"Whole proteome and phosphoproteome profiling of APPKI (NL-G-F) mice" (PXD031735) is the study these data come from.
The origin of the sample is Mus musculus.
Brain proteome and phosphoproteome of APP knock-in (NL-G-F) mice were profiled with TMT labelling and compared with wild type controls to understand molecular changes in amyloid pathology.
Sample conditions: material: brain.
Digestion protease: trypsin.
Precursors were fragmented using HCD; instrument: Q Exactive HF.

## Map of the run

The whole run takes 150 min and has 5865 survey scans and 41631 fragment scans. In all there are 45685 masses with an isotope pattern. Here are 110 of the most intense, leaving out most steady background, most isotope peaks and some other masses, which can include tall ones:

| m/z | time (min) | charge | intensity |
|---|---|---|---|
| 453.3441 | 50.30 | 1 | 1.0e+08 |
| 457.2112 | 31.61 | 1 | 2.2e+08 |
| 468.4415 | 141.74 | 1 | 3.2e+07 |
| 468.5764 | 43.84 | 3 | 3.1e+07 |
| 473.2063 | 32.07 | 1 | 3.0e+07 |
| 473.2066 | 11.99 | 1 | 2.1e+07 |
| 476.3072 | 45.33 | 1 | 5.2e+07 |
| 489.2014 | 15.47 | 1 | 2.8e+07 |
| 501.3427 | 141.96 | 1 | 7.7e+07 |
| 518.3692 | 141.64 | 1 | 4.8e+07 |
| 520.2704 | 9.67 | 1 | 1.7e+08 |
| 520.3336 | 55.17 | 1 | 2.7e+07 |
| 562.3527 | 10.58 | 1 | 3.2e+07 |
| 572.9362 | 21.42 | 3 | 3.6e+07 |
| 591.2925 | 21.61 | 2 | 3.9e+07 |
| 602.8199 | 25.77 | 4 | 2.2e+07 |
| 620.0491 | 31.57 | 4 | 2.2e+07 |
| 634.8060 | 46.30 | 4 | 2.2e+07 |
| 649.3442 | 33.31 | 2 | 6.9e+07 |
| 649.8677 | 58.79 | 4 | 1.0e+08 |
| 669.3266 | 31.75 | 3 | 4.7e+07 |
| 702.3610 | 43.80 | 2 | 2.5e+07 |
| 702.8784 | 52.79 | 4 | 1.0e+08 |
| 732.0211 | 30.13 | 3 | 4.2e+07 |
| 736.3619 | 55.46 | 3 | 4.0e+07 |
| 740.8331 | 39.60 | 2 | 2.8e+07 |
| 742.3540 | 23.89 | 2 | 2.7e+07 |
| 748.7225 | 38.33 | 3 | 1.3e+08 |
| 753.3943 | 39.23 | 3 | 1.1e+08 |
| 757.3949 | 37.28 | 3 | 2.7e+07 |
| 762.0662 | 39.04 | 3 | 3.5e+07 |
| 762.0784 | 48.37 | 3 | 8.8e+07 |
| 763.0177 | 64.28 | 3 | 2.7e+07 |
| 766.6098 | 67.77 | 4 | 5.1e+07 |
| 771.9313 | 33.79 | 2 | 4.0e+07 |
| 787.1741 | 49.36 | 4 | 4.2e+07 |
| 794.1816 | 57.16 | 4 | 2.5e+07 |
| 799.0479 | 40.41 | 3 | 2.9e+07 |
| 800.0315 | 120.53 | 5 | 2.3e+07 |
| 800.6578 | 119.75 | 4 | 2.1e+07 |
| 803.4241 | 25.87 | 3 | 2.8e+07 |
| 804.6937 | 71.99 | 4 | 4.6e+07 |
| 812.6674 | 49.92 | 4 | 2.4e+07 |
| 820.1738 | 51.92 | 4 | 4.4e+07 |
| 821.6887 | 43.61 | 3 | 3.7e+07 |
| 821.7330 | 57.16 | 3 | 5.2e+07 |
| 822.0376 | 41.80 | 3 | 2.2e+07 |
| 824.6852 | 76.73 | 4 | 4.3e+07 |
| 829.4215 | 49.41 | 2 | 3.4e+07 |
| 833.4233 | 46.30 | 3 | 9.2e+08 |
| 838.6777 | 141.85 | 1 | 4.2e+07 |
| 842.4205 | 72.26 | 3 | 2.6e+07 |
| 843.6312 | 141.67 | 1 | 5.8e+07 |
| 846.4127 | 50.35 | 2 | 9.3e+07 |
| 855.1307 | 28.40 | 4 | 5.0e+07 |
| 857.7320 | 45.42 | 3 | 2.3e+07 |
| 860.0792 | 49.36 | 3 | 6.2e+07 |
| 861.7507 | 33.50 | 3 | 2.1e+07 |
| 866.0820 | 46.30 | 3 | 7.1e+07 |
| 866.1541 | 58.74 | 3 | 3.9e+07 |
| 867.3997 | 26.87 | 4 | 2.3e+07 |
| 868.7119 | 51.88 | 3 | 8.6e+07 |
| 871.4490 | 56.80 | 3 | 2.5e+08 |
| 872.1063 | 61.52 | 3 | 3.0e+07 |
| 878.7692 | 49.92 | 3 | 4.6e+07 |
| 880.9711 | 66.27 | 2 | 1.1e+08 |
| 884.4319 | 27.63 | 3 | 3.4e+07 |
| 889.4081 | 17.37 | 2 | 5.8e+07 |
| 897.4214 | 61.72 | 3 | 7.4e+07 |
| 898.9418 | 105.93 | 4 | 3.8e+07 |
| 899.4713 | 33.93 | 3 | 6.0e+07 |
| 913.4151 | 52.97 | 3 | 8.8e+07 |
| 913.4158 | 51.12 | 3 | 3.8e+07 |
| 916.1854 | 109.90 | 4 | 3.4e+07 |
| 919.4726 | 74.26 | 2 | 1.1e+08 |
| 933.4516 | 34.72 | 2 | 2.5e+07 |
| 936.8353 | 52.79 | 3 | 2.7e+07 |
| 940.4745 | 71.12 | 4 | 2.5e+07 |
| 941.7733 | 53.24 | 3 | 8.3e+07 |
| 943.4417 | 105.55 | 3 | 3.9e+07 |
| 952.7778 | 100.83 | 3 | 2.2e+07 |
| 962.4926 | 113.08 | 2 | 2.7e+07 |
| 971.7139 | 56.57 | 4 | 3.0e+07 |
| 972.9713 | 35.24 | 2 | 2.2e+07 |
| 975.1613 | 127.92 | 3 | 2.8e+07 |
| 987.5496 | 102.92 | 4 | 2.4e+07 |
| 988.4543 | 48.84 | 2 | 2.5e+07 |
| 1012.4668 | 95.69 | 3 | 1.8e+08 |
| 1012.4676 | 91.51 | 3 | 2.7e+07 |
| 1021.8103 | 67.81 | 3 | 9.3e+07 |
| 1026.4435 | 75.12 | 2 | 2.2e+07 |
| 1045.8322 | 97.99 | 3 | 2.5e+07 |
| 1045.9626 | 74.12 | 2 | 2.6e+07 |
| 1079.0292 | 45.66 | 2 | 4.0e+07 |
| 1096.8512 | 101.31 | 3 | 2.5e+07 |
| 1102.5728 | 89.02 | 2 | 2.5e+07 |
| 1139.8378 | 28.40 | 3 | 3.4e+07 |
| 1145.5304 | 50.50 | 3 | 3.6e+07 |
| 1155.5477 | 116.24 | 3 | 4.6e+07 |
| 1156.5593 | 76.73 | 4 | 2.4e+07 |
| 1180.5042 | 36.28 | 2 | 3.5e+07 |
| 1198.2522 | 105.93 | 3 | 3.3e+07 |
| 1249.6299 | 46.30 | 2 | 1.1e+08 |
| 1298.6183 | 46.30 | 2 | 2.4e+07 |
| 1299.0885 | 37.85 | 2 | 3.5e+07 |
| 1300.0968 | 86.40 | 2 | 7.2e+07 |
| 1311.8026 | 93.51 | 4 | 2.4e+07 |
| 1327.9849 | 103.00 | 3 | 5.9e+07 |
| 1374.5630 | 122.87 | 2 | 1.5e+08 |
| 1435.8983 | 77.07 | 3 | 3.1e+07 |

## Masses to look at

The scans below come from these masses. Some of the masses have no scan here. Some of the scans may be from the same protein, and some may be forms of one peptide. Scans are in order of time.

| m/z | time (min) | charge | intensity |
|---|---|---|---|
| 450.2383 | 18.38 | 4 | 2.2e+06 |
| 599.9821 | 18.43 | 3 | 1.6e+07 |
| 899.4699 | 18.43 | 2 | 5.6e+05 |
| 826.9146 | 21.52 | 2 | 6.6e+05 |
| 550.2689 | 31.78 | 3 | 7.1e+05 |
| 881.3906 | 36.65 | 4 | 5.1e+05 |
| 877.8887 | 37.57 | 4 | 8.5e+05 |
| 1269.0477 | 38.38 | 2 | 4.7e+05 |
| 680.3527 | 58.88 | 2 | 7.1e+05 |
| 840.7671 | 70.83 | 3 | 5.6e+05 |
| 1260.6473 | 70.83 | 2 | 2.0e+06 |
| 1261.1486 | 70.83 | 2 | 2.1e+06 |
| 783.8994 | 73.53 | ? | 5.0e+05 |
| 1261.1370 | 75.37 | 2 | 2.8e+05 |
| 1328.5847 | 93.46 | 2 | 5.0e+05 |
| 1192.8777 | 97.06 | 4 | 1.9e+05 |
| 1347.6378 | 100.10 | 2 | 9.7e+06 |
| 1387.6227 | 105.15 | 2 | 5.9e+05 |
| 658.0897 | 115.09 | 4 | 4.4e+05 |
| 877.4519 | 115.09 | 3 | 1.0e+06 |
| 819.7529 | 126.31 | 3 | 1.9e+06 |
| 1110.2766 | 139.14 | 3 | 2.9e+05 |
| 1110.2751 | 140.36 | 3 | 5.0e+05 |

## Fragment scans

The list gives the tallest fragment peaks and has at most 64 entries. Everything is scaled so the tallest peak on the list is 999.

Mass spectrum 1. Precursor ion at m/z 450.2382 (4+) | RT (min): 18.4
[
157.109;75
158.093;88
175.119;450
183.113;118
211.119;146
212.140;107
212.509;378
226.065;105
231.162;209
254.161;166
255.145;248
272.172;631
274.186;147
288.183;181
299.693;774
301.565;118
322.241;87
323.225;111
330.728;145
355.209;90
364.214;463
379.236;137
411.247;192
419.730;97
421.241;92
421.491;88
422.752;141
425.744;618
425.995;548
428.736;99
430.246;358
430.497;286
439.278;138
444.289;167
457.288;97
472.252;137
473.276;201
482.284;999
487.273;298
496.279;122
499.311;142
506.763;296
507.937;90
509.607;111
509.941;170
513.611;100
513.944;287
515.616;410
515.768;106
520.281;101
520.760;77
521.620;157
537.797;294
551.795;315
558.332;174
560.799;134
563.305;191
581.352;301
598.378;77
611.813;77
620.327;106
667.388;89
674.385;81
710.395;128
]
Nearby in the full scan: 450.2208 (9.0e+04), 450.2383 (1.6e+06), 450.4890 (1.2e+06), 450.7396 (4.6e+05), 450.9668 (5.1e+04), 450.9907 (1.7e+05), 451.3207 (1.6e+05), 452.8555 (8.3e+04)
Suggested sequence: (+304.21)-RNLS(+79.97)SEEVARPR (confidence 95%) or (+304.21)-RNLSS(+79.97)EEVARPR (confidence 5%)
Too few site-determining ions to place the modification firmly.
Fragment annotation (top candidate): 157.109 y1-H2O, 158.093 y1-NH3, 175.119 y1, 231.162 b1++, 254.161 y2-H2O, 255.145 y2-NH3, 272.172 y2, 288.183 b2++, 299.693 y5++, 355.209 y6-H2O++, 364.214 y6++, 379.236 b4-H3PO4++, 411.247 y3-NH3, 419.730 y7-H2O++, 422.752 b5-H3PO4++, 425.744 p-H3PO4++++, 425.995 p-H3PO4++++ 13C, 428.736 y7++, 472.252 y8++, 482.284 y4-NH3, 487.273 b6-H3PO4++, 499.311 y4, 506.763 y9-H3PO4++, 551.795 b7-H3PO4++, 558.332 b2-NH3, 563.305 y10-H3PO4++, 581.352 y5-NH3, 598.378 y5, 620.327 y11-H3PO4++, 710.395 y6-NH3

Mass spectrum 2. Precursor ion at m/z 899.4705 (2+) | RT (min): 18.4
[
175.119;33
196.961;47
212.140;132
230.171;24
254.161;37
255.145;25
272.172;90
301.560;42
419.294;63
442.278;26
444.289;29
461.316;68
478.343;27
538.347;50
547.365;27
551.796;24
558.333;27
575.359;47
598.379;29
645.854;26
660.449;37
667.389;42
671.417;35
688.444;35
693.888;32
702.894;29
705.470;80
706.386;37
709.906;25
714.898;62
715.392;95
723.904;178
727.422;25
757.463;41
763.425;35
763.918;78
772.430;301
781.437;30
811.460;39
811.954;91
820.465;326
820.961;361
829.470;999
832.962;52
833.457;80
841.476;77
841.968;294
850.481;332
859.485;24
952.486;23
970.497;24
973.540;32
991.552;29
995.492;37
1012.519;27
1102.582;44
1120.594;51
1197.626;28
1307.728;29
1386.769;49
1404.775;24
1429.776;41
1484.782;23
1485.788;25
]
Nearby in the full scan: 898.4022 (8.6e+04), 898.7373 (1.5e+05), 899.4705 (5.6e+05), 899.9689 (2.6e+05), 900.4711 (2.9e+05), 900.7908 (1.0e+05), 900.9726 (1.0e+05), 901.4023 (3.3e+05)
Same neutral mass as scan 1, in a different charge state and at about the same time. Shared peaks include scan 1's y1, y2 and y5.
Suggested sequence: (+304.21)-RNLS(+79.97)SEEVARPR (confidence 70%) or (+304.21)-RNLSS(+79.97)EEVARPR (confidence 25%)
Too few site-determining ions to place the modification firmly.
Fragment annotation (top candidate): 175.119 y1, 254.161 y2-H2O, 255.145 y2-NH3, 272.172 y2, 461.316 b1, 547.365 a2, 551.796 b7-H3PO4++, 558.333 b2-NH3, 575.359 b2, 598.379 y5, 660.449 a3, 671.417 b3-NH3, 688.444 b3, 714.898 b10-H3PO4++, 727.422 y6, 757.463 b4-H3PO4, 763.425 b11-H3PO4++, 850.481 p-H3PO4++, 973.540 b6-H3PO4, 1012.519 y9-H3PO4, 1102.582 b7-H3PO4

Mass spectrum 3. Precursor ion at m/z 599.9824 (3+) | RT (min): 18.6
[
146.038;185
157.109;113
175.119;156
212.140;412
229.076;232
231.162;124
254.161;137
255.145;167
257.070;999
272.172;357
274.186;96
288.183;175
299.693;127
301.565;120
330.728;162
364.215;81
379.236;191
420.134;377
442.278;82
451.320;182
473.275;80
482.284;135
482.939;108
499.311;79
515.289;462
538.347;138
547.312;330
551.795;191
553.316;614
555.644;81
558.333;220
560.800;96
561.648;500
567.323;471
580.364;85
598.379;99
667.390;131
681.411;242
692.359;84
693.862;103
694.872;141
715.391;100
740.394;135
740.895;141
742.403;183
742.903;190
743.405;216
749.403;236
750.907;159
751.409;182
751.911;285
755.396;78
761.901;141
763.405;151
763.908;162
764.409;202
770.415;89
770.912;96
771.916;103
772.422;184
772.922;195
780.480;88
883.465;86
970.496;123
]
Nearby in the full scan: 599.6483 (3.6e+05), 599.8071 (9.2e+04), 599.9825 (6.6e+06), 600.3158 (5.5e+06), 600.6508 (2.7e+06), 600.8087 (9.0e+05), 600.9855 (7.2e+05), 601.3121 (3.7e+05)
The same neutral mass as scan 1, at another charge and at about the same time. Shared peaks include that scan's b1++, b2++, y1, y2, y4, y5, y5++ and y6++.
Suggested sequence: (+304.21)-RNLS(+79.97)SEEVARPR (confidence 85%) or (+304.21)-RNLSS(+79.97)EEVARPR (confidence 10%)
Too few site-determining ions to place the modification firmly.
Fragment annotation (top candidate): 157.109 y1-H2O, 175.119 y1, 231.162 b1++, 254.161 y2-H2O, 255.145 y2-NH3, 272.172 y2, 288.183 b2++, 299.693 y5++, 364.215 y6++, 379.236 b4-H3PO4++, 482.284 y4-NH3, 499.311 y4, 551.795 b7-H3PO4++, 558.333 b2-NH3, 567.323 p-H3PO4+++, 598.379 y5

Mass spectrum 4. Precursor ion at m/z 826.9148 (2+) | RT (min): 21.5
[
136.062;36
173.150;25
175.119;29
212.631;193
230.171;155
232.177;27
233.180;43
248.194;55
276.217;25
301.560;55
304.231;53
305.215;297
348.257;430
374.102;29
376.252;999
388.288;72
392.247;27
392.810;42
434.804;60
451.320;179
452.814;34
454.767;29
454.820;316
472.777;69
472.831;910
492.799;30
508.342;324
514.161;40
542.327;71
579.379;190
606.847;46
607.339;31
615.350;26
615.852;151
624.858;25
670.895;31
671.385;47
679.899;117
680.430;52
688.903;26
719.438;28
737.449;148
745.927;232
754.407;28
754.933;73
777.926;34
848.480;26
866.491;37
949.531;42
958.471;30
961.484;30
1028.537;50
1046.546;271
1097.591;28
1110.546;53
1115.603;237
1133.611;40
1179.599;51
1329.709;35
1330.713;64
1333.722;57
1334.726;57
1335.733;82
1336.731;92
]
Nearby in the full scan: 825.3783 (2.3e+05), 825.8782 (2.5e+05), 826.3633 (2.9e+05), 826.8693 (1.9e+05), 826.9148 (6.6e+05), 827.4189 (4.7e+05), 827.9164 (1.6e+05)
Suggested sequence: (+304.21)-APS(+79.97)M(+15.99)EGTAGK(+304.21) (confidence 99%)
Fragment annotation: 305.215 whole tag, 348.257 a1, 376.252 b1, 451.320 y1, 508.342 y2, 542.327 b3-H3PO4, 579.379 y3, 680.430 y4, 719.438 y5-H2O, 737.449 y5, 777.926 p-H3PO4++, 848.480 y6-H2O, 866.491 y6, 949.531 y7-CH4SO, 1179.599 y9-H3PO4

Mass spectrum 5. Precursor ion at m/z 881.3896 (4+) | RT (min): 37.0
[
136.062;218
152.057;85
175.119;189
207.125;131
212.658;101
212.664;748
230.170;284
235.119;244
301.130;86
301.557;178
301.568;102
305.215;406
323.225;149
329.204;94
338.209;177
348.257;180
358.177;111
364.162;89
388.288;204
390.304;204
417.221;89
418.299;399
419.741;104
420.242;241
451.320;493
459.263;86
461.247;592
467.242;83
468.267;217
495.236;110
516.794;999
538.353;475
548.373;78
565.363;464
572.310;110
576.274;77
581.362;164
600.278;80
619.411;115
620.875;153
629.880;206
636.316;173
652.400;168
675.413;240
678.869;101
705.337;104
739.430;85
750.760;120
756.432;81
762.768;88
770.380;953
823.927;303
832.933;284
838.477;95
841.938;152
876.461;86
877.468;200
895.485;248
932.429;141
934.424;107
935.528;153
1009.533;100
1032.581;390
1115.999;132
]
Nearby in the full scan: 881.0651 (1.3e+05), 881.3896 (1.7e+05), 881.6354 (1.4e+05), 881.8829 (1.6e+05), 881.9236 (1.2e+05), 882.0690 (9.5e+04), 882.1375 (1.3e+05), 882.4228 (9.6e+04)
Suggested sequence: (+304.21)-DTDS(+79.97)TGSPDRDGM(+15.99)QPS(+79.97)PHEPPYHSK(+304.21) (confidence 25%) or (+304.21)-DTDSTGS(+79.97)PDRDGM(+15.99)QPS(+79.97)PHEPPYHSK(+304.21) (confidence 20%) or (+304.21)-DTDS(+79.97)TGS(+79.97)PDRDGM(+15.99)QPSPHEPPYHSK(+304.21) (confidence 20%) or (+304.21)-DTDST(+79.97)GSPDRDGM(+15.99)QPS(+79.97)PHEPPYHSK(+304.21) (confidence 10%)
Too few site-determining ions to place the modification firmly.
Fragment annotation (top candidate): 305.215 whole tag, 329.204 y3-H2O++, 338.209 y3++, 358.177 int. PPY, 364.162 int. PHE, 419.741 y4++, 420.242 b1, 451.320 y1, 459.263 y5-H2O++, 468.267 y5++, 495.236 int. PPYH, 516.794 y6++, 538.353 y2, 572.310 y7-H2O++, 636.316 b3, 675.413 y3, 705.337 b4-H3PO4, 838.477 y4, 935.528 y5, 1032.581 y6

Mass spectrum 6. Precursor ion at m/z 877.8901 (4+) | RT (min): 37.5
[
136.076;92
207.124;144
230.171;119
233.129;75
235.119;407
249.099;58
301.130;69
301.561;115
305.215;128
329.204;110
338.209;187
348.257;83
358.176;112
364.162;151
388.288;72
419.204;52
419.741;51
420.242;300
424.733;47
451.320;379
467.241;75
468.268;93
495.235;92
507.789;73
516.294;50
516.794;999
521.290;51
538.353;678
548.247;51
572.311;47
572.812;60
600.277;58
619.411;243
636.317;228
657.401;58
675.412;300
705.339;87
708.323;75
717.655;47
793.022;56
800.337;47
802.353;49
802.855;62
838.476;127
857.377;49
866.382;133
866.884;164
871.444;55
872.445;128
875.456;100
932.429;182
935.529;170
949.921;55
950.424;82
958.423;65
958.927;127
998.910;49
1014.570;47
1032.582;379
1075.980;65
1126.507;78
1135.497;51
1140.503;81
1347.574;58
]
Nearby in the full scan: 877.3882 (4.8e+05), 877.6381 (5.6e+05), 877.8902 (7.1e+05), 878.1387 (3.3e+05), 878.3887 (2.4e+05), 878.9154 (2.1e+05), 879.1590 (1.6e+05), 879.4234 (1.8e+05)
Suggested sequence: (+304.21)-DTDSTGS(+79.97)PDRDGMQPS(+79.97)PHEPPYHSK(+304.21) selected as M+2 (confidence 35%) or (+304.21)-DTDS(+79.97)TGSPDRDGMQPS(+79.97)PHEPPYHSK(+304.21) selected as M+2 (confidence 30%) or (+304.21)-DTDS(+79.97)TGS(+79.97)PDRDGMQPSPHEPPYHSK(+304.21) selected as M+2 (confidence 10%) or (+304.21)-DTDST(+79.97)GSPDRDGMQPS(+79.97)PHEPPYHSK(+304.21) selected as M+2 (confidence 5%)
Too few site-determining ions to place the modification firmly.
Fragment annotation (top candidate): 136.076 imm(Y), 207.124 int. PH-CO, 235.119 int. PH, 301.130 int. YH, 305.215 whole tag, 329.204 y3-H2O++, 338.209 y3++, 358.176 int. PPY, 364.162 int. PHE, 419.741 y4++, 420.242 b1, 451.320 y1, 468.268 y5++, 495.235 int. PPYH, 507.789 y6-H2O++, 516.794 y6++, 521.290 b2, 538.353 y2, 572.311 y7-H2O++, 572.812 y7-H2O++ 13C, 636.317 b3, 657.401 y3-H2O, 675.412 y3, 705.339 b4-H2O, 838.476 y4, 935.529 y5, 1014.570 y6-H2O, 1032.582 y6

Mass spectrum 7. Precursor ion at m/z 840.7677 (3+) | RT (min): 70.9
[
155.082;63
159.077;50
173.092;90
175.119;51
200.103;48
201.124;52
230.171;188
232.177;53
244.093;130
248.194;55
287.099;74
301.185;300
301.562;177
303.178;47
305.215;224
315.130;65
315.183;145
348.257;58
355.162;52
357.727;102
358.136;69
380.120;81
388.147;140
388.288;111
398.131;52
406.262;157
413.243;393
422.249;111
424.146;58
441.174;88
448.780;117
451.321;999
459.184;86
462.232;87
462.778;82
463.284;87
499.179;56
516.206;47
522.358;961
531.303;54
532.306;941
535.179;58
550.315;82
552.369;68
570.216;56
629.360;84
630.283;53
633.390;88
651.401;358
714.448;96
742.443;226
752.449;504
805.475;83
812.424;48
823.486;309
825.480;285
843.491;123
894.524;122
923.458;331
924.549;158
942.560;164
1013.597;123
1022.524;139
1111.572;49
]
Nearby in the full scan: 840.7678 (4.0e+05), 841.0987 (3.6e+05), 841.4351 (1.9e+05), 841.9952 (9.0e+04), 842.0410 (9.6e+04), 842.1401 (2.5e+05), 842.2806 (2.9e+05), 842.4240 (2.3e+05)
Suggested sequence: (+304.21)-TGS(+79.97)PLTVATGNDQAATEAK(+304.21) (confidence 99%)
Fragment annotation: 155.082 int. AT-H2O, 159.077 int. TG, 173.092 int. AT, 200.103 int. QA, 201.124 int. TV, 244.093 int. DQ, 287.099 int. GND, 305.215 whole tag, 315.130 int. DQA, 358.136 int. NDQ, 388.147 int. TGND, 406.262 b1, 451.321 y1, 463.284 b2, 522.358 y2, 532.306 b3-H3PO4, 629.360 b4-H3PO4, 630.283 b3, 633.390 y3-H2O, 651.401 y3, 742.443 b5-H3PO4, 752.449 y4, 805.475 y5-H2O, 823.486 y5, 843.491 b6-H3PO4, 894.524 y6, 923.458 b6-H2O, 942.560 b7-H3PO4, 1013.597 b8-H3PO4, 1022.524 b7-H2O, 1111.572 b8

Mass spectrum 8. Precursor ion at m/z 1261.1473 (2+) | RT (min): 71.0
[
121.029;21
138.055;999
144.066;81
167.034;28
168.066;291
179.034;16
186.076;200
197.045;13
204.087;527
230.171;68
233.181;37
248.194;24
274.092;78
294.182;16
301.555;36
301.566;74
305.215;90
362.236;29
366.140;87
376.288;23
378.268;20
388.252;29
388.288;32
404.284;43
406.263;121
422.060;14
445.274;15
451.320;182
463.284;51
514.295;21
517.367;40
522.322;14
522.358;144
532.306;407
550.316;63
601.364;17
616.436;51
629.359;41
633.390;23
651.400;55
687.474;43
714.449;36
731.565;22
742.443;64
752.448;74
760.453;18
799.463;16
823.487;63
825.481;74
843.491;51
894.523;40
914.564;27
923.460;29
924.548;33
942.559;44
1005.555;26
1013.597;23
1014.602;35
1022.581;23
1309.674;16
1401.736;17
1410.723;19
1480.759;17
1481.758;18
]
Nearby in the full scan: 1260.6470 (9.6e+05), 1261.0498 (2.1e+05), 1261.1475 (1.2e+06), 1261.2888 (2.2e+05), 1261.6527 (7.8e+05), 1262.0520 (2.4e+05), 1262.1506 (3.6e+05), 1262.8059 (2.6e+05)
Suggested sequence: (+304.21)-TGS(+79.97)PLTVATGNDQAATEAK(+304.21) selected as M+1 (confidence 55%) or (+304.21)-TGS(+79.97)PLTVATGN(+0.98)DQAATEAK(+304.21) (confidence 30%) or (+304.21)-TGSPLT(+79.97)VATGNDQAATEAK(+304.21) selected as M+1 (confidence 10%)
Fragment annotation (top candidate): 305.215 whole tag, 378.268 a1, 406.263 b1, 445.274 b2-H2O, 451.320 y1, 463.284 b2, 522.358 y2, 532.306 b3-H3PO4, 629.359 b4-H3PO4, 633.390 y3-H2O, 651.400 y3, 742.443 b5-H3PO4, 752.448 y4, 823.487 y5, 843.491 b6-H3PO4, 894.523 y6, 923.460 b6-H2O, 942.559 b7-H3PO4, 1005.555 y7-NH3, 1013.597 b8-H3PO4, 1014.602 b8-H3PO4 13C, 1022.581 y7, 1480.759 y12, 1481.758 y12 13C

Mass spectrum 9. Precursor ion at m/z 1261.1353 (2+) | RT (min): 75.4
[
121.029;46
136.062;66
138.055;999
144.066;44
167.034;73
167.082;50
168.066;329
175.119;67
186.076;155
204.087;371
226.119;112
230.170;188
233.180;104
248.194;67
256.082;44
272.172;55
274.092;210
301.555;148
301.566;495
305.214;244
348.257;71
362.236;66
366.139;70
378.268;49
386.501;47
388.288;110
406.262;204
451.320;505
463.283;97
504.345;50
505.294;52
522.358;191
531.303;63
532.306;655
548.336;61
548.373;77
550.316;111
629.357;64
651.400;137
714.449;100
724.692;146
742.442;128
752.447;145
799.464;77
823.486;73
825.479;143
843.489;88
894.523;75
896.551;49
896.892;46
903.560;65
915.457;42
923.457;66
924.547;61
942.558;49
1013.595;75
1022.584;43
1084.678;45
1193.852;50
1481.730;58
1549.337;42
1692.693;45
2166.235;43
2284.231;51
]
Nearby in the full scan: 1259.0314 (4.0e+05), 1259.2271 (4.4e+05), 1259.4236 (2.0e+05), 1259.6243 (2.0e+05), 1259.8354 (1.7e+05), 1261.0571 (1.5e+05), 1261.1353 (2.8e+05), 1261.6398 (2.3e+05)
Suggested sequence: (+304.21)-TGS(+79.97)PLTVATGNDQAATEAK(+304.21) selected as M+1 (confidence 90%)
Fragment annotation: 305.214 whole tag, 378.268 a1, 406.262 b1, 451.320 y1, 463.283 b2, 504.345 y2-H2O, 522.358 y2, 532.306 b3-H3PO4, 629.357 b4-H3PO4, 651.400 y3, 742.442 b5-H3PO4, 752.447 y4, 823.486 y5, 843.489 b6-H3PO4, 894.523 y6, 923.457 b6-H2O, 942.558 b7-H3PO4, 1013.595 b8-H3PO4, 1022.584 y7

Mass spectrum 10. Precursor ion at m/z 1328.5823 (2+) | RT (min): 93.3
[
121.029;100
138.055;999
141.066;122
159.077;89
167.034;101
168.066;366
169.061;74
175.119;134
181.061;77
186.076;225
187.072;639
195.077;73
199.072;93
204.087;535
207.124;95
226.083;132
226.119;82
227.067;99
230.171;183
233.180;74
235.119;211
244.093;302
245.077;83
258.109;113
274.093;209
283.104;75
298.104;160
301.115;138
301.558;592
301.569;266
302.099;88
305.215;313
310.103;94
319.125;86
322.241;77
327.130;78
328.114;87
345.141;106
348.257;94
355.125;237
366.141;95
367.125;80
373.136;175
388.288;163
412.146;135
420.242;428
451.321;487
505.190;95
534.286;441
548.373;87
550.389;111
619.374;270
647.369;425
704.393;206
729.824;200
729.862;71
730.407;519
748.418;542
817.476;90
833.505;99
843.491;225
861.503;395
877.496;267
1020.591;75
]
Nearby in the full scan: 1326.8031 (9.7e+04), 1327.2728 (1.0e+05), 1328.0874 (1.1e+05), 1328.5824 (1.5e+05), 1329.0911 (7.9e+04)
Suggested sequence: (+304.21)-DNLTLWTSENQGDEGDAGEGEN selected as M+1 (confidence 85%)
Fragment annotation: 244.093 y2-H2O, 245.077 y2-NH3, 258.109 int. AGE, 301.115 y3-H2O, 302.099 y3-NH3, 305.215 whole tag, 319.125 y3, 373.136 int. EGDA, 420.242 b1, 505.190 y5, 534.286 b2, 619.374 a3, 647.369 b3, 730.407 b4-H2O, 748.418 b4, 833.505 a5, 843.491 b5-H2O, 861.503 b5

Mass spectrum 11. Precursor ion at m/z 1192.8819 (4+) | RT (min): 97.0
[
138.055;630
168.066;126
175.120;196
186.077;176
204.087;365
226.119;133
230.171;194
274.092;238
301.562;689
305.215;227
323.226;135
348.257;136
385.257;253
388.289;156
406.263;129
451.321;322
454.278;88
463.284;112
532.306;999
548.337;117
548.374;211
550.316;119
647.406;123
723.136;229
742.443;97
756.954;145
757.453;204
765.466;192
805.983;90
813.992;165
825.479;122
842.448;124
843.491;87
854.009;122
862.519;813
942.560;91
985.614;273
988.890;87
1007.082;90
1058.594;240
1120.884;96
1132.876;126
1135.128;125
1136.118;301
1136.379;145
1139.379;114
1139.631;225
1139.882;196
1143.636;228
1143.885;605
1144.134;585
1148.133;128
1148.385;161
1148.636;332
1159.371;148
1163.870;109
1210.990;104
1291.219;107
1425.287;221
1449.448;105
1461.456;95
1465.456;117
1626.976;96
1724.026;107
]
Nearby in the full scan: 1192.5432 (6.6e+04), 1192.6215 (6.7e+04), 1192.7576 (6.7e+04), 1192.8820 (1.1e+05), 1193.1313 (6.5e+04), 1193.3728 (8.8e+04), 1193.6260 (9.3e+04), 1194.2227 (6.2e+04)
Suggested sequence: (+304.21)-TGS(+79.97)PLTVATGASS(+79.97)PARPATPLVPC(+57.02)STTPPPPPPRPPSRPK(+304.21) selected as M+2 (confidence 35%) or (+304.21)-TGS(+79.97)PLTVATGASSPARPAT(+79.97)PLVPC(+57.02)STTPPPPPPRPPSRPK(+304.21) selected as M+2 (confidence 20%) or (+304.21)-TGS(+79.97)PLTVATGAS(+79.97)SPARPATPLVPC(+57.02)STTPPPPPPRPPSRPK(+304.21) selected as M+2 (confidence 10%) or (+304.21)-TGS(+79.97)PLTVAT(+79.97)GASSPARPATPLVPC(+57.02)STTPPPPPPRPPSRPK(+304.21) selected as M+2 (confidence 10%)
Too few site-determining ions to place the modification firmly.
Fragment annotation (top candidate): 305.215 whole tag, 406.263 b1, 451.321 y1, 463.284 b2, 532.306 b3-H3PO4, 548.374 y2, 742.443 b5-H3PO4, 756.954 y11-NH3++, 757.453 y11-NH3++ 13C, 765.466 y11++, 813.992 y12++, 843.491 b6-H3PO4, 854.009 y13-NH3++, 862.519 y13++, 942.560 b7-H3PO4, 985.614 y6, 1007.082 y16++, 1626.976 y12, 1724.026 y13

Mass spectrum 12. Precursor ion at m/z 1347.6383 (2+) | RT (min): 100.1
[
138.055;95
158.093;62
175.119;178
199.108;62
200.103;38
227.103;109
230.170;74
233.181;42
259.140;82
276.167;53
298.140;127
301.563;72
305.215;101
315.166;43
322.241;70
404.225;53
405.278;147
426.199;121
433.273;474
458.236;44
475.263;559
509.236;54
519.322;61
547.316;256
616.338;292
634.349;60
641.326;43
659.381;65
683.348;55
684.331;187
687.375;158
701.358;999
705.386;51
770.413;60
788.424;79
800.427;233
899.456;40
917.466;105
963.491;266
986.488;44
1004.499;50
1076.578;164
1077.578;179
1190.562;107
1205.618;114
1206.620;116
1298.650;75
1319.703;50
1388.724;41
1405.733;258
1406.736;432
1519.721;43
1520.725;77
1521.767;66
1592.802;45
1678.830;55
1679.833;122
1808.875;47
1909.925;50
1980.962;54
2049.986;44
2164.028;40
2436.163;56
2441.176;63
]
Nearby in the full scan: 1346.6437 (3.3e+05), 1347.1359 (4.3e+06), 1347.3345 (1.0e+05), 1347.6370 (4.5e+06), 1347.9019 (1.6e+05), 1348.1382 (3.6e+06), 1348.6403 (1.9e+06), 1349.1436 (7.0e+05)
Suggested sequence: (+304.21)-QNSAT(+79.97)ESADSIEIYVPEAQTR selected as M+1 (confidence 95%)
Fragment annotation: 158.093 y1-NH3, 175.119 y1, 199.108 int. PE-CO, 200.103 int. AQ, 227.103 int. PE, 259.140 y2-NH3, 276.167 y2, 298.140 int. PEA, 305.215 whole tag, 404.225 y3, 405.278 a1, 426.199 int. PEAQ, 433.273 b1, 458.236 y4-NH3, 475.263 y4, 519.322 a2, 547.316 b2, 616.338 b3-H2O, 634.349 b3, 683.348 y6-H2O, 684.331 y6-NH3, 687.375 b4-H2O, 701.358 y6, 705.386 b4, 788.424 b5-H3PO4, 800.427 y7, 917.466 b6-H3PO4, 963.491 y8, 1004.499 b7-H3PO4, 1076.578 y9, 1077.578 y9 13C, 1190.562 b9-H3PO4, 1205.618 y10, 1206.620 y10 13C, 1405.733 y12, 1406.736 y12 13C, 1519.721 b12-H3PO4, 1520.725 b12-H3PO4 13C, 1678.830 y15, 1679.833 y15 13C

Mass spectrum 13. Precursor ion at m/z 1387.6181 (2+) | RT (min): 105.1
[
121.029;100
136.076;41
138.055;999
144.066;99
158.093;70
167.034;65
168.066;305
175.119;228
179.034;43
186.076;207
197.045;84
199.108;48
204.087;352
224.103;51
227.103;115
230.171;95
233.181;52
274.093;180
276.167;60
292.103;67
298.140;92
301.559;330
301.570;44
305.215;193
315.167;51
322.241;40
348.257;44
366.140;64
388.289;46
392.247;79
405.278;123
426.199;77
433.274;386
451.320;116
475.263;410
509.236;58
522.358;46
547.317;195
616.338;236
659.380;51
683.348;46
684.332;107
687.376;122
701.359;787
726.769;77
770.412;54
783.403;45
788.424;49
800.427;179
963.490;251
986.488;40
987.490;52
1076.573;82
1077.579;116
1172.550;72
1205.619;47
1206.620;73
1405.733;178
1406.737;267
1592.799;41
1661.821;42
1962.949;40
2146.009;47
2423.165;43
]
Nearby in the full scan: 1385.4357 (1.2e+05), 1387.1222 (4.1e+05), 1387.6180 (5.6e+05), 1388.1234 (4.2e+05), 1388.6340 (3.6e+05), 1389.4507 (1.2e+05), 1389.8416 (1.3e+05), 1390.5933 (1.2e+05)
Suggested sequence: (+304.21)-QNS(+79.97)ATES(+79.97)ADSIEIYVPEAQTR selected as M+1 (confidence 85%) or (+304.21)-QNSAT(+79.97)ES(+79.97)ADSIEIYVPEAQTR selected as M+1 (confidence 10%) or (+304.21)-QNS(+79.97)AT(+79.97)ESADSIEIYVPEAQTR selected as M+1 (confidence 5%)
Too few site-determining ions to place the modification firmly.
Fragment annotation (top candidate): 136.076 imm(Y), 158.093 y1-NH3, 175.119 y1, 199.108 int. PE-CO, 227.103 int. PE, 276.167 y2, 298.140 int. PEA, 305.215 whole tag, 405.278 a1, 426.199 int. PEAQ, 433.274 b1, 475.263 y4, 547.317 b2, 616.338 b3-H3PO4, 683.348 y6-H2O, 684.332 y6-NH3, 687.376 b4-H3PO4, 701.359 y6, 783.403 y7-NH3, 788.424 b5-H3PO4, 800.427 y7, 963.490 y8, 1076.573 y9, 1077.579 y9 13C, 1205.619 y10, 1206.620 y10 13C, 1405.733 y12, 1406.737 y12 13C

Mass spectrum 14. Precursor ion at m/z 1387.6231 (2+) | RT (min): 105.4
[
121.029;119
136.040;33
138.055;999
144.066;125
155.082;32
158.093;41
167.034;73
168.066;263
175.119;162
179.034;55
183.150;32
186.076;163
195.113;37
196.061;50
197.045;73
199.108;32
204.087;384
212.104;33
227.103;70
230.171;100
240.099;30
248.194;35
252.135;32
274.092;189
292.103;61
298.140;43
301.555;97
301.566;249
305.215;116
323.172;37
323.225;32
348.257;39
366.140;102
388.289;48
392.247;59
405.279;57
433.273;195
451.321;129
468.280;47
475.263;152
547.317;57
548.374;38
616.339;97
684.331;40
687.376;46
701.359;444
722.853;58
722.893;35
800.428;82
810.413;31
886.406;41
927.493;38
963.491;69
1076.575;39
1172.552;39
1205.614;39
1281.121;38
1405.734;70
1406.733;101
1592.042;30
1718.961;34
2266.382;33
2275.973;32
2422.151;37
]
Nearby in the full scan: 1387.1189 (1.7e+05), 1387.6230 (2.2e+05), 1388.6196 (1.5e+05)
Suggested sequence: (+304.21)-QNS(+79.97)ATES(+79.97)ADSIEIYVPEAQTR selected as M+1 (confidence 80%) or (+304.21)-QNS(+79.97)AT(+79.97)ESADSIEIYVPEAQTR selected as M+1 (confidence 10%)
Too few site-determining ions to place the modification firmly.
Fragment annotation (top candidate): 158.093 y1-NH3, 175.119 y1, 298.140 int. PEA, 305.215 whole tag, 405.279 a1, 433.273 b1, 475.263 y4, 547.317 b2, 616.339 b3-H3PO4, 684.331 y6-NH3, 687.376 b4-H3PO4, 701.359 y6, 800.428 y7, 886.406 b5, 963.491 y8, 1076.575 y9, 1205.614 y10, 1405.734 y12, 1406.733 y12 13C

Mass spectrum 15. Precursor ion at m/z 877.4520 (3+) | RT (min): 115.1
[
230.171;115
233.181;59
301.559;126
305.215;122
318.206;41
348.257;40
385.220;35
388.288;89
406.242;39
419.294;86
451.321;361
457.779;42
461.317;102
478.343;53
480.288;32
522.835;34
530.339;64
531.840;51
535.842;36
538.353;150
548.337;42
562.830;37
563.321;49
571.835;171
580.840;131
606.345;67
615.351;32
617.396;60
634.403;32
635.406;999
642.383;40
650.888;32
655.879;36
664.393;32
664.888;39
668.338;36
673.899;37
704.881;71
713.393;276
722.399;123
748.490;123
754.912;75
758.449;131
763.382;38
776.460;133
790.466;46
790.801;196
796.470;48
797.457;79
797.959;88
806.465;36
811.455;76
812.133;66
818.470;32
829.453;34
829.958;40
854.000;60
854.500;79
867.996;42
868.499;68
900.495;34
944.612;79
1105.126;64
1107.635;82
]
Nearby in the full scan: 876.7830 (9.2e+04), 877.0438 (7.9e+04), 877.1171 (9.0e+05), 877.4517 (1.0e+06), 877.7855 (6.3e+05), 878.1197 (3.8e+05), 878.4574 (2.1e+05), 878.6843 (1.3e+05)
Suggested sequence: (+304.21)-RS(+79.97)LDRLDS(+79.97)VDM(+15.99)LLPSK(+304.21) selected as M+1 (confidence 99%)
Fragment annotation: 305.215 whole tag, 318.206 y3++, 385.220 int. LDR, 451.321 y1, 457.779 b5-H3PO4++, 461.317 b1, 530.339 b2-H3PO4, 538.353 y2, 571.835 b7-H3PO4++, 617.396 y3-H2O, 635.406 y3, 748.490 y4, 758.449 b4-H3PO4, 944.612 y6-CH4SO

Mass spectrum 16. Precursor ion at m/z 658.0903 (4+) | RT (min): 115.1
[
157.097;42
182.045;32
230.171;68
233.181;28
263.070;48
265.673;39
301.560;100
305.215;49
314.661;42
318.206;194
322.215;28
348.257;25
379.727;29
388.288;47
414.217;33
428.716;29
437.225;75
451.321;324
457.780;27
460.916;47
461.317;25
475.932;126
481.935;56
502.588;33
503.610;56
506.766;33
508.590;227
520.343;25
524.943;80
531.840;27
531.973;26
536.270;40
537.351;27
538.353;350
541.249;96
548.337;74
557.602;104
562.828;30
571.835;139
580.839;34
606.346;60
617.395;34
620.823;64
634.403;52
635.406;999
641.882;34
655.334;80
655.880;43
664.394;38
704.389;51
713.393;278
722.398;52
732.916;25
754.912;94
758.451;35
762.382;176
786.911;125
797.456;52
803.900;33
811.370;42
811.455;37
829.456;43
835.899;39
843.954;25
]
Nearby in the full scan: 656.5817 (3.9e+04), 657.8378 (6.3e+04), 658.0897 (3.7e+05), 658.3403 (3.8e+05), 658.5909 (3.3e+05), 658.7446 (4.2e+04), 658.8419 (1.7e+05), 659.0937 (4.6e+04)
Suggested sequence: (+304.21)-RS(+79.97)LDRLDS(+79.97)VDM(+15.99)LLPSK(+304.21) (confidence 99%)
Fragment annotation: 263.070 int. DM(+15.99), 265.673 b2-H3PO4++, 305.215 whole tag, 314.661 b2++, 318.206 y3++, 322.215 b3-H3PO4++, 379.727 b4-H3PO4++, 414.217 b7+++, 428.716 b4++, 451.321 y1, 457.780 b5-H3PO4++, 461.317 b1, 506.766 b5++, 520.343 y2-H2O, 538.353 y2, 541.249 b10+++, 571.835 b7-H3PO4++, 617.395 y3-H2O, 620.823 b7++, 635.406 y3, 655.334 b8-H3PO4++, 758.451 b4-H3PO4, 762.382 b10-H3PO4++, 811.370 b10++, 835.899 b11-H3PO4++

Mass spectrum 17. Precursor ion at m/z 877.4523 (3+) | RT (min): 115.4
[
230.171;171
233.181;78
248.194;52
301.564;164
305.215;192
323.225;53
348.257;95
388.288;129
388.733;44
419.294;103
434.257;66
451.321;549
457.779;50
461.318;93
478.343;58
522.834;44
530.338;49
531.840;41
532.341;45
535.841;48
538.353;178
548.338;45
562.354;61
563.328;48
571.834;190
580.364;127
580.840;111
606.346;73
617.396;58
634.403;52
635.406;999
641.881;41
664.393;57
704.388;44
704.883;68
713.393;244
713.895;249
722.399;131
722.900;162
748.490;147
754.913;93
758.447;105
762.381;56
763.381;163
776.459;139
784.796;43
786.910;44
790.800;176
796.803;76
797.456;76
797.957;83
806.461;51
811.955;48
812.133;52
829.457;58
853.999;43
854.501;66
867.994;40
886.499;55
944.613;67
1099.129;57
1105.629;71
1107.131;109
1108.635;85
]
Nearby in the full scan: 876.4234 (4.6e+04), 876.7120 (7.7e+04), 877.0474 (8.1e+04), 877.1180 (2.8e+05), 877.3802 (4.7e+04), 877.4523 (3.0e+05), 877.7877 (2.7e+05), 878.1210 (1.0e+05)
Suggested sequence: (+304.21)-RS(+79.97)LDRLDS(+79.97)VDM(+15.99)LLPSK(+304.21) selected as M+1 (confidence 95%)
Fragment annotation: 305.215 whole tag, 451.321 y1, 457.779 b5-H3PO4++, 461.318 b1, 530.338 b2-H3PO4, 538.353 y2, 571.834 b7-H3PO4++, 617.396 y3-H2O, 635.406 y3, 748.490 y4, 758.447 b4-H3PO4, 762.381 b10-H3PO4++, 944.613 y6-CH4SO, 1105.629 y7-H2O

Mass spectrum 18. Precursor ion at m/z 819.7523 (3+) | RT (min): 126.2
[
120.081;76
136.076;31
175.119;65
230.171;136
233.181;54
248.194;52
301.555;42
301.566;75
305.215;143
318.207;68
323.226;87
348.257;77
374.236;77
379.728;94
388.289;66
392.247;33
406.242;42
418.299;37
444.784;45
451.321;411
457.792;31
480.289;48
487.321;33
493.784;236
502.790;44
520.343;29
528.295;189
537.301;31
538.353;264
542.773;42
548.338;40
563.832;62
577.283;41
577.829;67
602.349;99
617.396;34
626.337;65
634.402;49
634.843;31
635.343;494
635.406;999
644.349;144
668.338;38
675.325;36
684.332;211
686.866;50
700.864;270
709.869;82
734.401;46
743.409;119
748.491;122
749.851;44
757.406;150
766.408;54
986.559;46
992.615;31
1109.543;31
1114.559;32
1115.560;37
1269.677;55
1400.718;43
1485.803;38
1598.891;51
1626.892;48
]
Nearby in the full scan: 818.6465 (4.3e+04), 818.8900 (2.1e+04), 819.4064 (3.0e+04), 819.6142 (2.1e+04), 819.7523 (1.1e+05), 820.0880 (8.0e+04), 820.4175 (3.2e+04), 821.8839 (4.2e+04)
Compared with scan 16, the neutral mass is about 172.10 Da lighter. The peaks in common include that scan's y1, y2, y3 and y3++.
Suggested sequence: (+304.21)-S(+79.97)LDRLDS(+79.97)VDMLLPSK(+304.21) (confidence 99%)
Fragment annotation: 305.215 whole tag, 318.207 y3++, 379.728 b4-H3PO4++, 451.321 y1, 487.321 b2-H3PO4, 493.784 b6-H3PO4++, 520.343 y2-H2O, 538.353 y2, 542.773 b6++, 577.283 b7-H3PO4++, 602.349 b3-H3PO4, 617.396 y3-H2O, 635.406 y3, 684.332 b9-H3PO4++, 748.491 y4, 749.851 b10-H3PO4++, 986.559 b6-H3PO4, 992.615 y6

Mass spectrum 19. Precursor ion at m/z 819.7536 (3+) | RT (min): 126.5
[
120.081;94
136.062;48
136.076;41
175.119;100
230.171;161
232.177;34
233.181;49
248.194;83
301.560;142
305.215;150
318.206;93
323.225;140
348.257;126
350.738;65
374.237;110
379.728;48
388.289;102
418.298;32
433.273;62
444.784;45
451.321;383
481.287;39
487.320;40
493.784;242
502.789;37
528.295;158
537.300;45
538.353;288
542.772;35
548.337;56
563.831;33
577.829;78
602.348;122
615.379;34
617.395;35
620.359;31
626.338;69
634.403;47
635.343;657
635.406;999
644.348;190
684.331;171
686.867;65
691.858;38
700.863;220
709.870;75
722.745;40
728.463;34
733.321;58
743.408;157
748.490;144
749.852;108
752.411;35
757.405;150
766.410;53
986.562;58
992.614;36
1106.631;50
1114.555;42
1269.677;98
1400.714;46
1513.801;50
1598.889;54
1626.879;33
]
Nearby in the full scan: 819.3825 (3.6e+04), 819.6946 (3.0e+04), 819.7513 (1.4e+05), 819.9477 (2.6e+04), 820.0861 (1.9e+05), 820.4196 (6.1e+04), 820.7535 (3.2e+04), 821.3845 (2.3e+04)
Same precursor as scan 18 and at about the same time. Recurring here: that scan's b6++, y1, y2, y3, y3++, y4 and y6.
Suggested sequence: (+304.21)-S(+79.97)LDRLDS(+79.97)VDMLLPSK(+304.21) (confidence 99%)
Fragment annotation: 305.215 whole tag, 318.206 y3++, 379.728 b4-H3PO4++, 451.321 y1, 487.320 b2-H3PO4, 493.784 b6-H3PO4++, 538.353 y2, 542.772 b6++, 602.348 b3-H3PO4, 617.395 y3-H2O, 635.406 y3, 684.331 b9-H3PO4++, 733.321 b9++, 748.490 y4, 749.852 b10-H3PO4++, 986.562 b6-H3PO4, 992.614 y6

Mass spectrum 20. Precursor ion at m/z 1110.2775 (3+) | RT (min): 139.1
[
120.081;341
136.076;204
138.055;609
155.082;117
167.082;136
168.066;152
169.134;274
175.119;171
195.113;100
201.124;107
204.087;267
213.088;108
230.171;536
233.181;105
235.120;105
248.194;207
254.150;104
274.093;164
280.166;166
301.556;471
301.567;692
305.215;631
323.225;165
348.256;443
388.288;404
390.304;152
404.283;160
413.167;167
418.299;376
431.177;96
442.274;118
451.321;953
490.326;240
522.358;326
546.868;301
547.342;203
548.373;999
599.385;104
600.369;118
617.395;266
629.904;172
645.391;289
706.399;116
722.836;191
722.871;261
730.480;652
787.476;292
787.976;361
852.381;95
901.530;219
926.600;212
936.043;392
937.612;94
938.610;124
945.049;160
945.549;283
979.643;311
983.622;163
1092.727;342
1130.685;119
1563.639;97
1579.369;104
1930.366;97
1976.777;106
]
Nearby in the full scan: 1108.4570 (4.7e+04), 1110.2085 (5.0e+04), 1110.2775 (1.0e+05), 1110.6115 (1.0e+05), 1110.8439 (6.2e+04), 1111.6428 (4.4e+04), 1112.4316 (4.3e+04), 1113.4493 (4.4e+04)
Suggested sequence: (+304.21)-IEK(+304.21)LPS(+79.97)ISDLDSIFGPVLS(+79.97)PK(+304.21) selected as M+1 (confidence 85%)
Fragment annotation: 120.081 imm(F), 254.150 int. GPV, 305.215 whole tag, 390.304 a1, 418.299 b1, 431.177 int. SDLD, 451.321 y1, 490.326 b3++, 546.868 b4++, 547.342 b2, 548.373 y2, 617.395 y3-H3PO4, 629.904 b6-H3PO4++, 730.480 y4-H3PO4, 787.476 b9-H3PO4++, 787.976 b9-H3PO4++ 13C, 901.530 b11-H3PO4++, 926.600 y6-H3PO4, 945.049 b12-H3PO4++, 945.549 b12-H3PO4++ 13C, 979.643 b3, 983.622 y7-H3PO4, 1092.727 b4, 1130.685 y8-H3PO4

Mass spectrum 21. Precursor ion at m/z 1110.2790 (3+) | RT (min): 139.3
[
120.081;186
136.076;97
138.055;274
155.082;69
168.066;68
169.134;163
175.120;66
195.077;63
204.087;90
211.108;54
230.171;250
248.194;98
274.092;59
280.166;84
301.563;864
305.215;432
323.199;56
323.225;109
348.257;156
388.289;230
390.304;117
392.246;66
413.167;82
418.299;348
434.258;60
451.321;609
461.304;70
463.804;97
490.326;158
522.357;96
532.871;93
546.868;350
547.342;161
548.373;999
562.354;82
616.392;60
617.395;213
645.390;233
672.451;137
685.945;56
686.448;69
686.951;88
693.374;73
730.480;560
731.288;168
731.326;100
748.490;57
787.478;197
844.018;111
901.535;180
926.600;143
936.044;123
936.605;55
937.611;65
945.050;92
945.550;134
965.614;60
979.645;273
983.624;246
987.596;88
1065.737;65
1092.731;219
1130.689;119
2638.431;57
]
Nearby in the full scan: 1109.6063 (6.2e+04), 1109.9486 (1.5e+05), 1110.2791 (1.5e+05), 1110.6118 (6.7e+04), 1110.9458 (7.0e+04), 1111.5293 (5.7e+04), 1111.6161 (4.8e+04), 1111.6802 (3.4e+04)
Suggested sequence: (+304.21)-IEK(+304.21)LPS(+79.97)ISDLDSIFGPVLS(+79.97)PK(+304.21) selected as M+1 (confidence 90%) or (+304.21)-IEK(+304.21)LPSIS(+79.97)DLDSIFGPVLS(+79.97)PK(+304.21) selected as M+1 (confidence 10%)
Too few site-determining ions to place the modification firmly.
Fragment annotation (top candidate): 120.081 imm(F), 155.082 int. GP, 305.215 whole tag, 390.304 a1, 418.299 b1, 451.321 y1, 463.804 y6-H3PO4++, 490.326 b3++, 546.868 b4++, 547.342 b2, 548.373 y2, 562.354 int. EK(+304.21), 617.395 y3-H3PO4, 686.448 b7-H3PO4++, 686.951 b7-H3PO4++ 13C, 730.480 y4-H3PO4, 787.478 b9-H3PO4++, 844.018 b10-H3PO4++, 901.535 b11-H3PO4++, 926.600 y6-H3PO4, 945.050 b12-H3PO4++, 945.550 b12-H3PO4++ 13C, 979.645 b3, 983.624 y7-H3PO4, 1092.731 b4, 1130.689 y8-H3PO4

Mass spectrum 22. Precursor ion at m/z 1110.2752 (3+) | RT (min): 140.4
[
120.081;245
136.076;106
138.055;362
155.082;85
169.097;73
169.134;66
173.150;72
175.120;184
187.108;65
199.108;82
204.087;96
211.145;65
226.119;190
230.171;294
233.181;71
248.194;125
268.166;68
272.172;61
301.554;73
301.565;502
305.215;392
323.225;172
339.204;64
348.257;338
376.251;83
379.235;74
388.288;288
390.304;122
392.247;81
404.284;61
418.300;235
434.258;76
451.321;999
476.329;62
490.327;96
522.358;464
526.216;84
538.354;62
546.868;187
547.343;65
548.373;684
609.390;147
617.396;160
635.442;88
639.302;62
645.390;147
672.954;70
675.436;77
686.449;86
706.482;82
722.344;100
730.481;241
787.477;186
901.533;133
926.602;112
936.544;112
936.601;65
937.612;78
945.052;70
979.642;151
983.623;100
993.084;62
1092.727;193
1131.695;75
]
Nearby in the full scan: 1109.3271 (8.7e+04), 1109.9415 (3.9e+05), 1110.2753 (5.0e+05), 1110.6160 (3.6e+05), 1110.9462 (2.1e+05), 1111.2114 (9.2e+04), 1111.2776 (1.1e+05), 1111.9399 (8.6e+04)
Suggested sequence: (+304.21)-IEK(+304.21)LPS(+79.97)ISDLDSIFGPVLS(+79.97)PK(+304.21) selected as M+1 (confidence 70%) or (+304.21)-IEK(+304.21)LPSIS(+79.97)DLDSIFGPVLS(+79.97)PK(+304.21) selected as M+1 (confidence 15%)
Too few site-determining ions to place the modification firmly.
Fragment annotation (top candidate): 120.081 imm(F), 155.082 int. GP, 211.145 int. LP, 305.215 whole tag, 390.304 a1, 418.300 b1, 451.321 y1, 490.327 b3++, 538.354 b4-NH3++, 546.868 b4++, 547.343 b2, 548.373 y2, 617.396 y3-H3PO4, 675.436 int. EK(+304.21)L, 686.449 b7-H3PO4++, 730.481 y4-H3PO4, 787.477 b9-H3PO4++, 901.533 b11-H3PO4++, 926.602 y6-H3PO4, 945.052 b12-H3PO4++, 979.642 b3, 983.623 y7-H3PO4, 1092.727 b4

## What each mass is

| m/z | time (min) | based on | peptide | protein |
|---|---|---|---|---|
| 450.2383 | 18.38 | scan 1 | (+304.21)-RNLS(+79.97)SEEVARPR (site uncertain) | Sgip1 |
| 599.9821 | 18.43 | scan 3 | (+304.21)-RNLS(+79.97)SEEVARPR (site uncertain) | Sgip1 |
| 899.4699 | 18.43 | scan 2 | (+304.21)-RNLS(+79.97)SEEVARPR (site uncertain) | Sgip1 |
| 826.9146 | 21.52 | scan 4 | (+304.21)-APS(+79.97)M(+15.99)EGTAGK(+304.21) | Dlgap4 |
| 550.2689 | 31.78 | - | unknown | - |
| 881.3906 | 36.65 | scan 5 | (+304.21)-DTDS(+79.97)TGSPDRDGM(+15.99)QPS(+79.97)PHEPPYHSK(+304.21) (only a guess) | Sgip1, if the peptide is right |
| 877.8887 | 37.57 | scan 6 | (+304.21)-DTDSTGS(+79.97)PDRDGMQPS(+79.97)PHEPPYHSK(+304.21) selected as M+2 (site uncertain) | Sgip1 |
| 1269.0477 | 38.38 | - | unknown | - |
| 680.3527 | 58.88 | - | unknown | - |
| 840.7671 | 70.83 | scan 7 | (+304.21)-TGS(+79.97)PLTVATGNDQAATEAK(+304.21) | Sgip1 |
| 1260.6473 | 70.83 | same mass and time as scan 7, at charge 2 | (+304.21)-TGS(+79.97)PLTVATGNDQAATEAK(+304.21) | Sgip1 |
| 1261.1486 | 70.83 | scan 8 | (+304.21)-TGS(+79.97)PLTVATGNDQAATEAK(+304.21) selected as M+1 (modification uncertain) | Sgip1 |
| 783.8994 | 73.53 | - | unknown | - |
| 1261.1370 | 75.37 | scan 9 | (+304.21)-TGS(+79.97)PLTVATGNDQAATEAK(+304.21) selected as M+1 | Sgip1 |
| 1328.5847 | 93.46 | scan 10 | (+304.21)-DNLTLWTSENQGDEGDAGEGEN selected as M+1 | - |
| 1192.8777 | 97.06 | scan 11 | (+304.21)-TGS(+79.97)PLTVATGASS(+79.97)PARPATPLVPC(+57.02)STTPPPPPPRPPSRPK(+304.21) selected as M+2 (only a guess) | a variant or close relative of Sgip1, if the peptide is right |
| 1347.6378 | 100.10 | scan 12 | (+304.21)-QNSAT(+79.97)ESADSIEIYVPEAQTR selected as M+1 | Dlgap4 |
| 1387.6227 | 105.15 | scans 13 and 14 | (+304.21)-QNS(+79.97)ATES(+79.97)ADSIEIYVPEAQTR selected as M+1 (site uncertain) | Dlgap4 |
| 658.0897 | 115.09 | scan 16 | (+304.21)-RS(+79.97)LDRLDS(+79.97)VDM(+15.99)LLPSK(+304.21) | Dlgap4 |
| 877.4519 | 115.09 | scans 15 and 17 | (+304.21)-RS(+79.97)LDRLDS(+79.97)VDM(+15.99)LLPSK(+304.21) selected as M+1 | Dlgap4 |
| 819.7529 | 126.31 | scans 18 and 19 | (+304.21)-S(+79.97)LDRLDS(+79.97)VDMLLPSK(+304.21) | Dlgap4 |
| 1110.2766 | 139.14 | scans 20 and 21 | (+304.21)-IEK(+304.21)LPS(+79.97)ISDLDSIFGPVLS(+79.97)PK(+304.21) selected as M+1 (site uncertain) | Sgip1 |
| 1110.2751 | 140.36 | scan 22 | (+304.21)-IEK(+304.21)LPS(+79.97)ISDLDSIFGPVLS(+79.97)PK(+304.21) selected as M+1 (uncertain) | Sgip1, if the peptide is right |

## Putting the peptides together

- Scans 1, 2, 3, 6, 7, 8, 9, 20 and 21: 4 peptides of SH3-containing GRB2-like protein 3-interacting protein 1 (Sgip1, Q8VD37). These scans cover residues 21-45, 166-177 and 263-302 of its 806 residues. Scans 5, 11 and 22 may belong here too.
- Scans 4, 12, 13, 14, 15, 16, 17, 18 and 19: 4 peptides of Disks large-associated protein 4 (Dlgap4, B1AZP2). These scans cover residues 154-163, 414-429 and 971-991 of its 992 residues.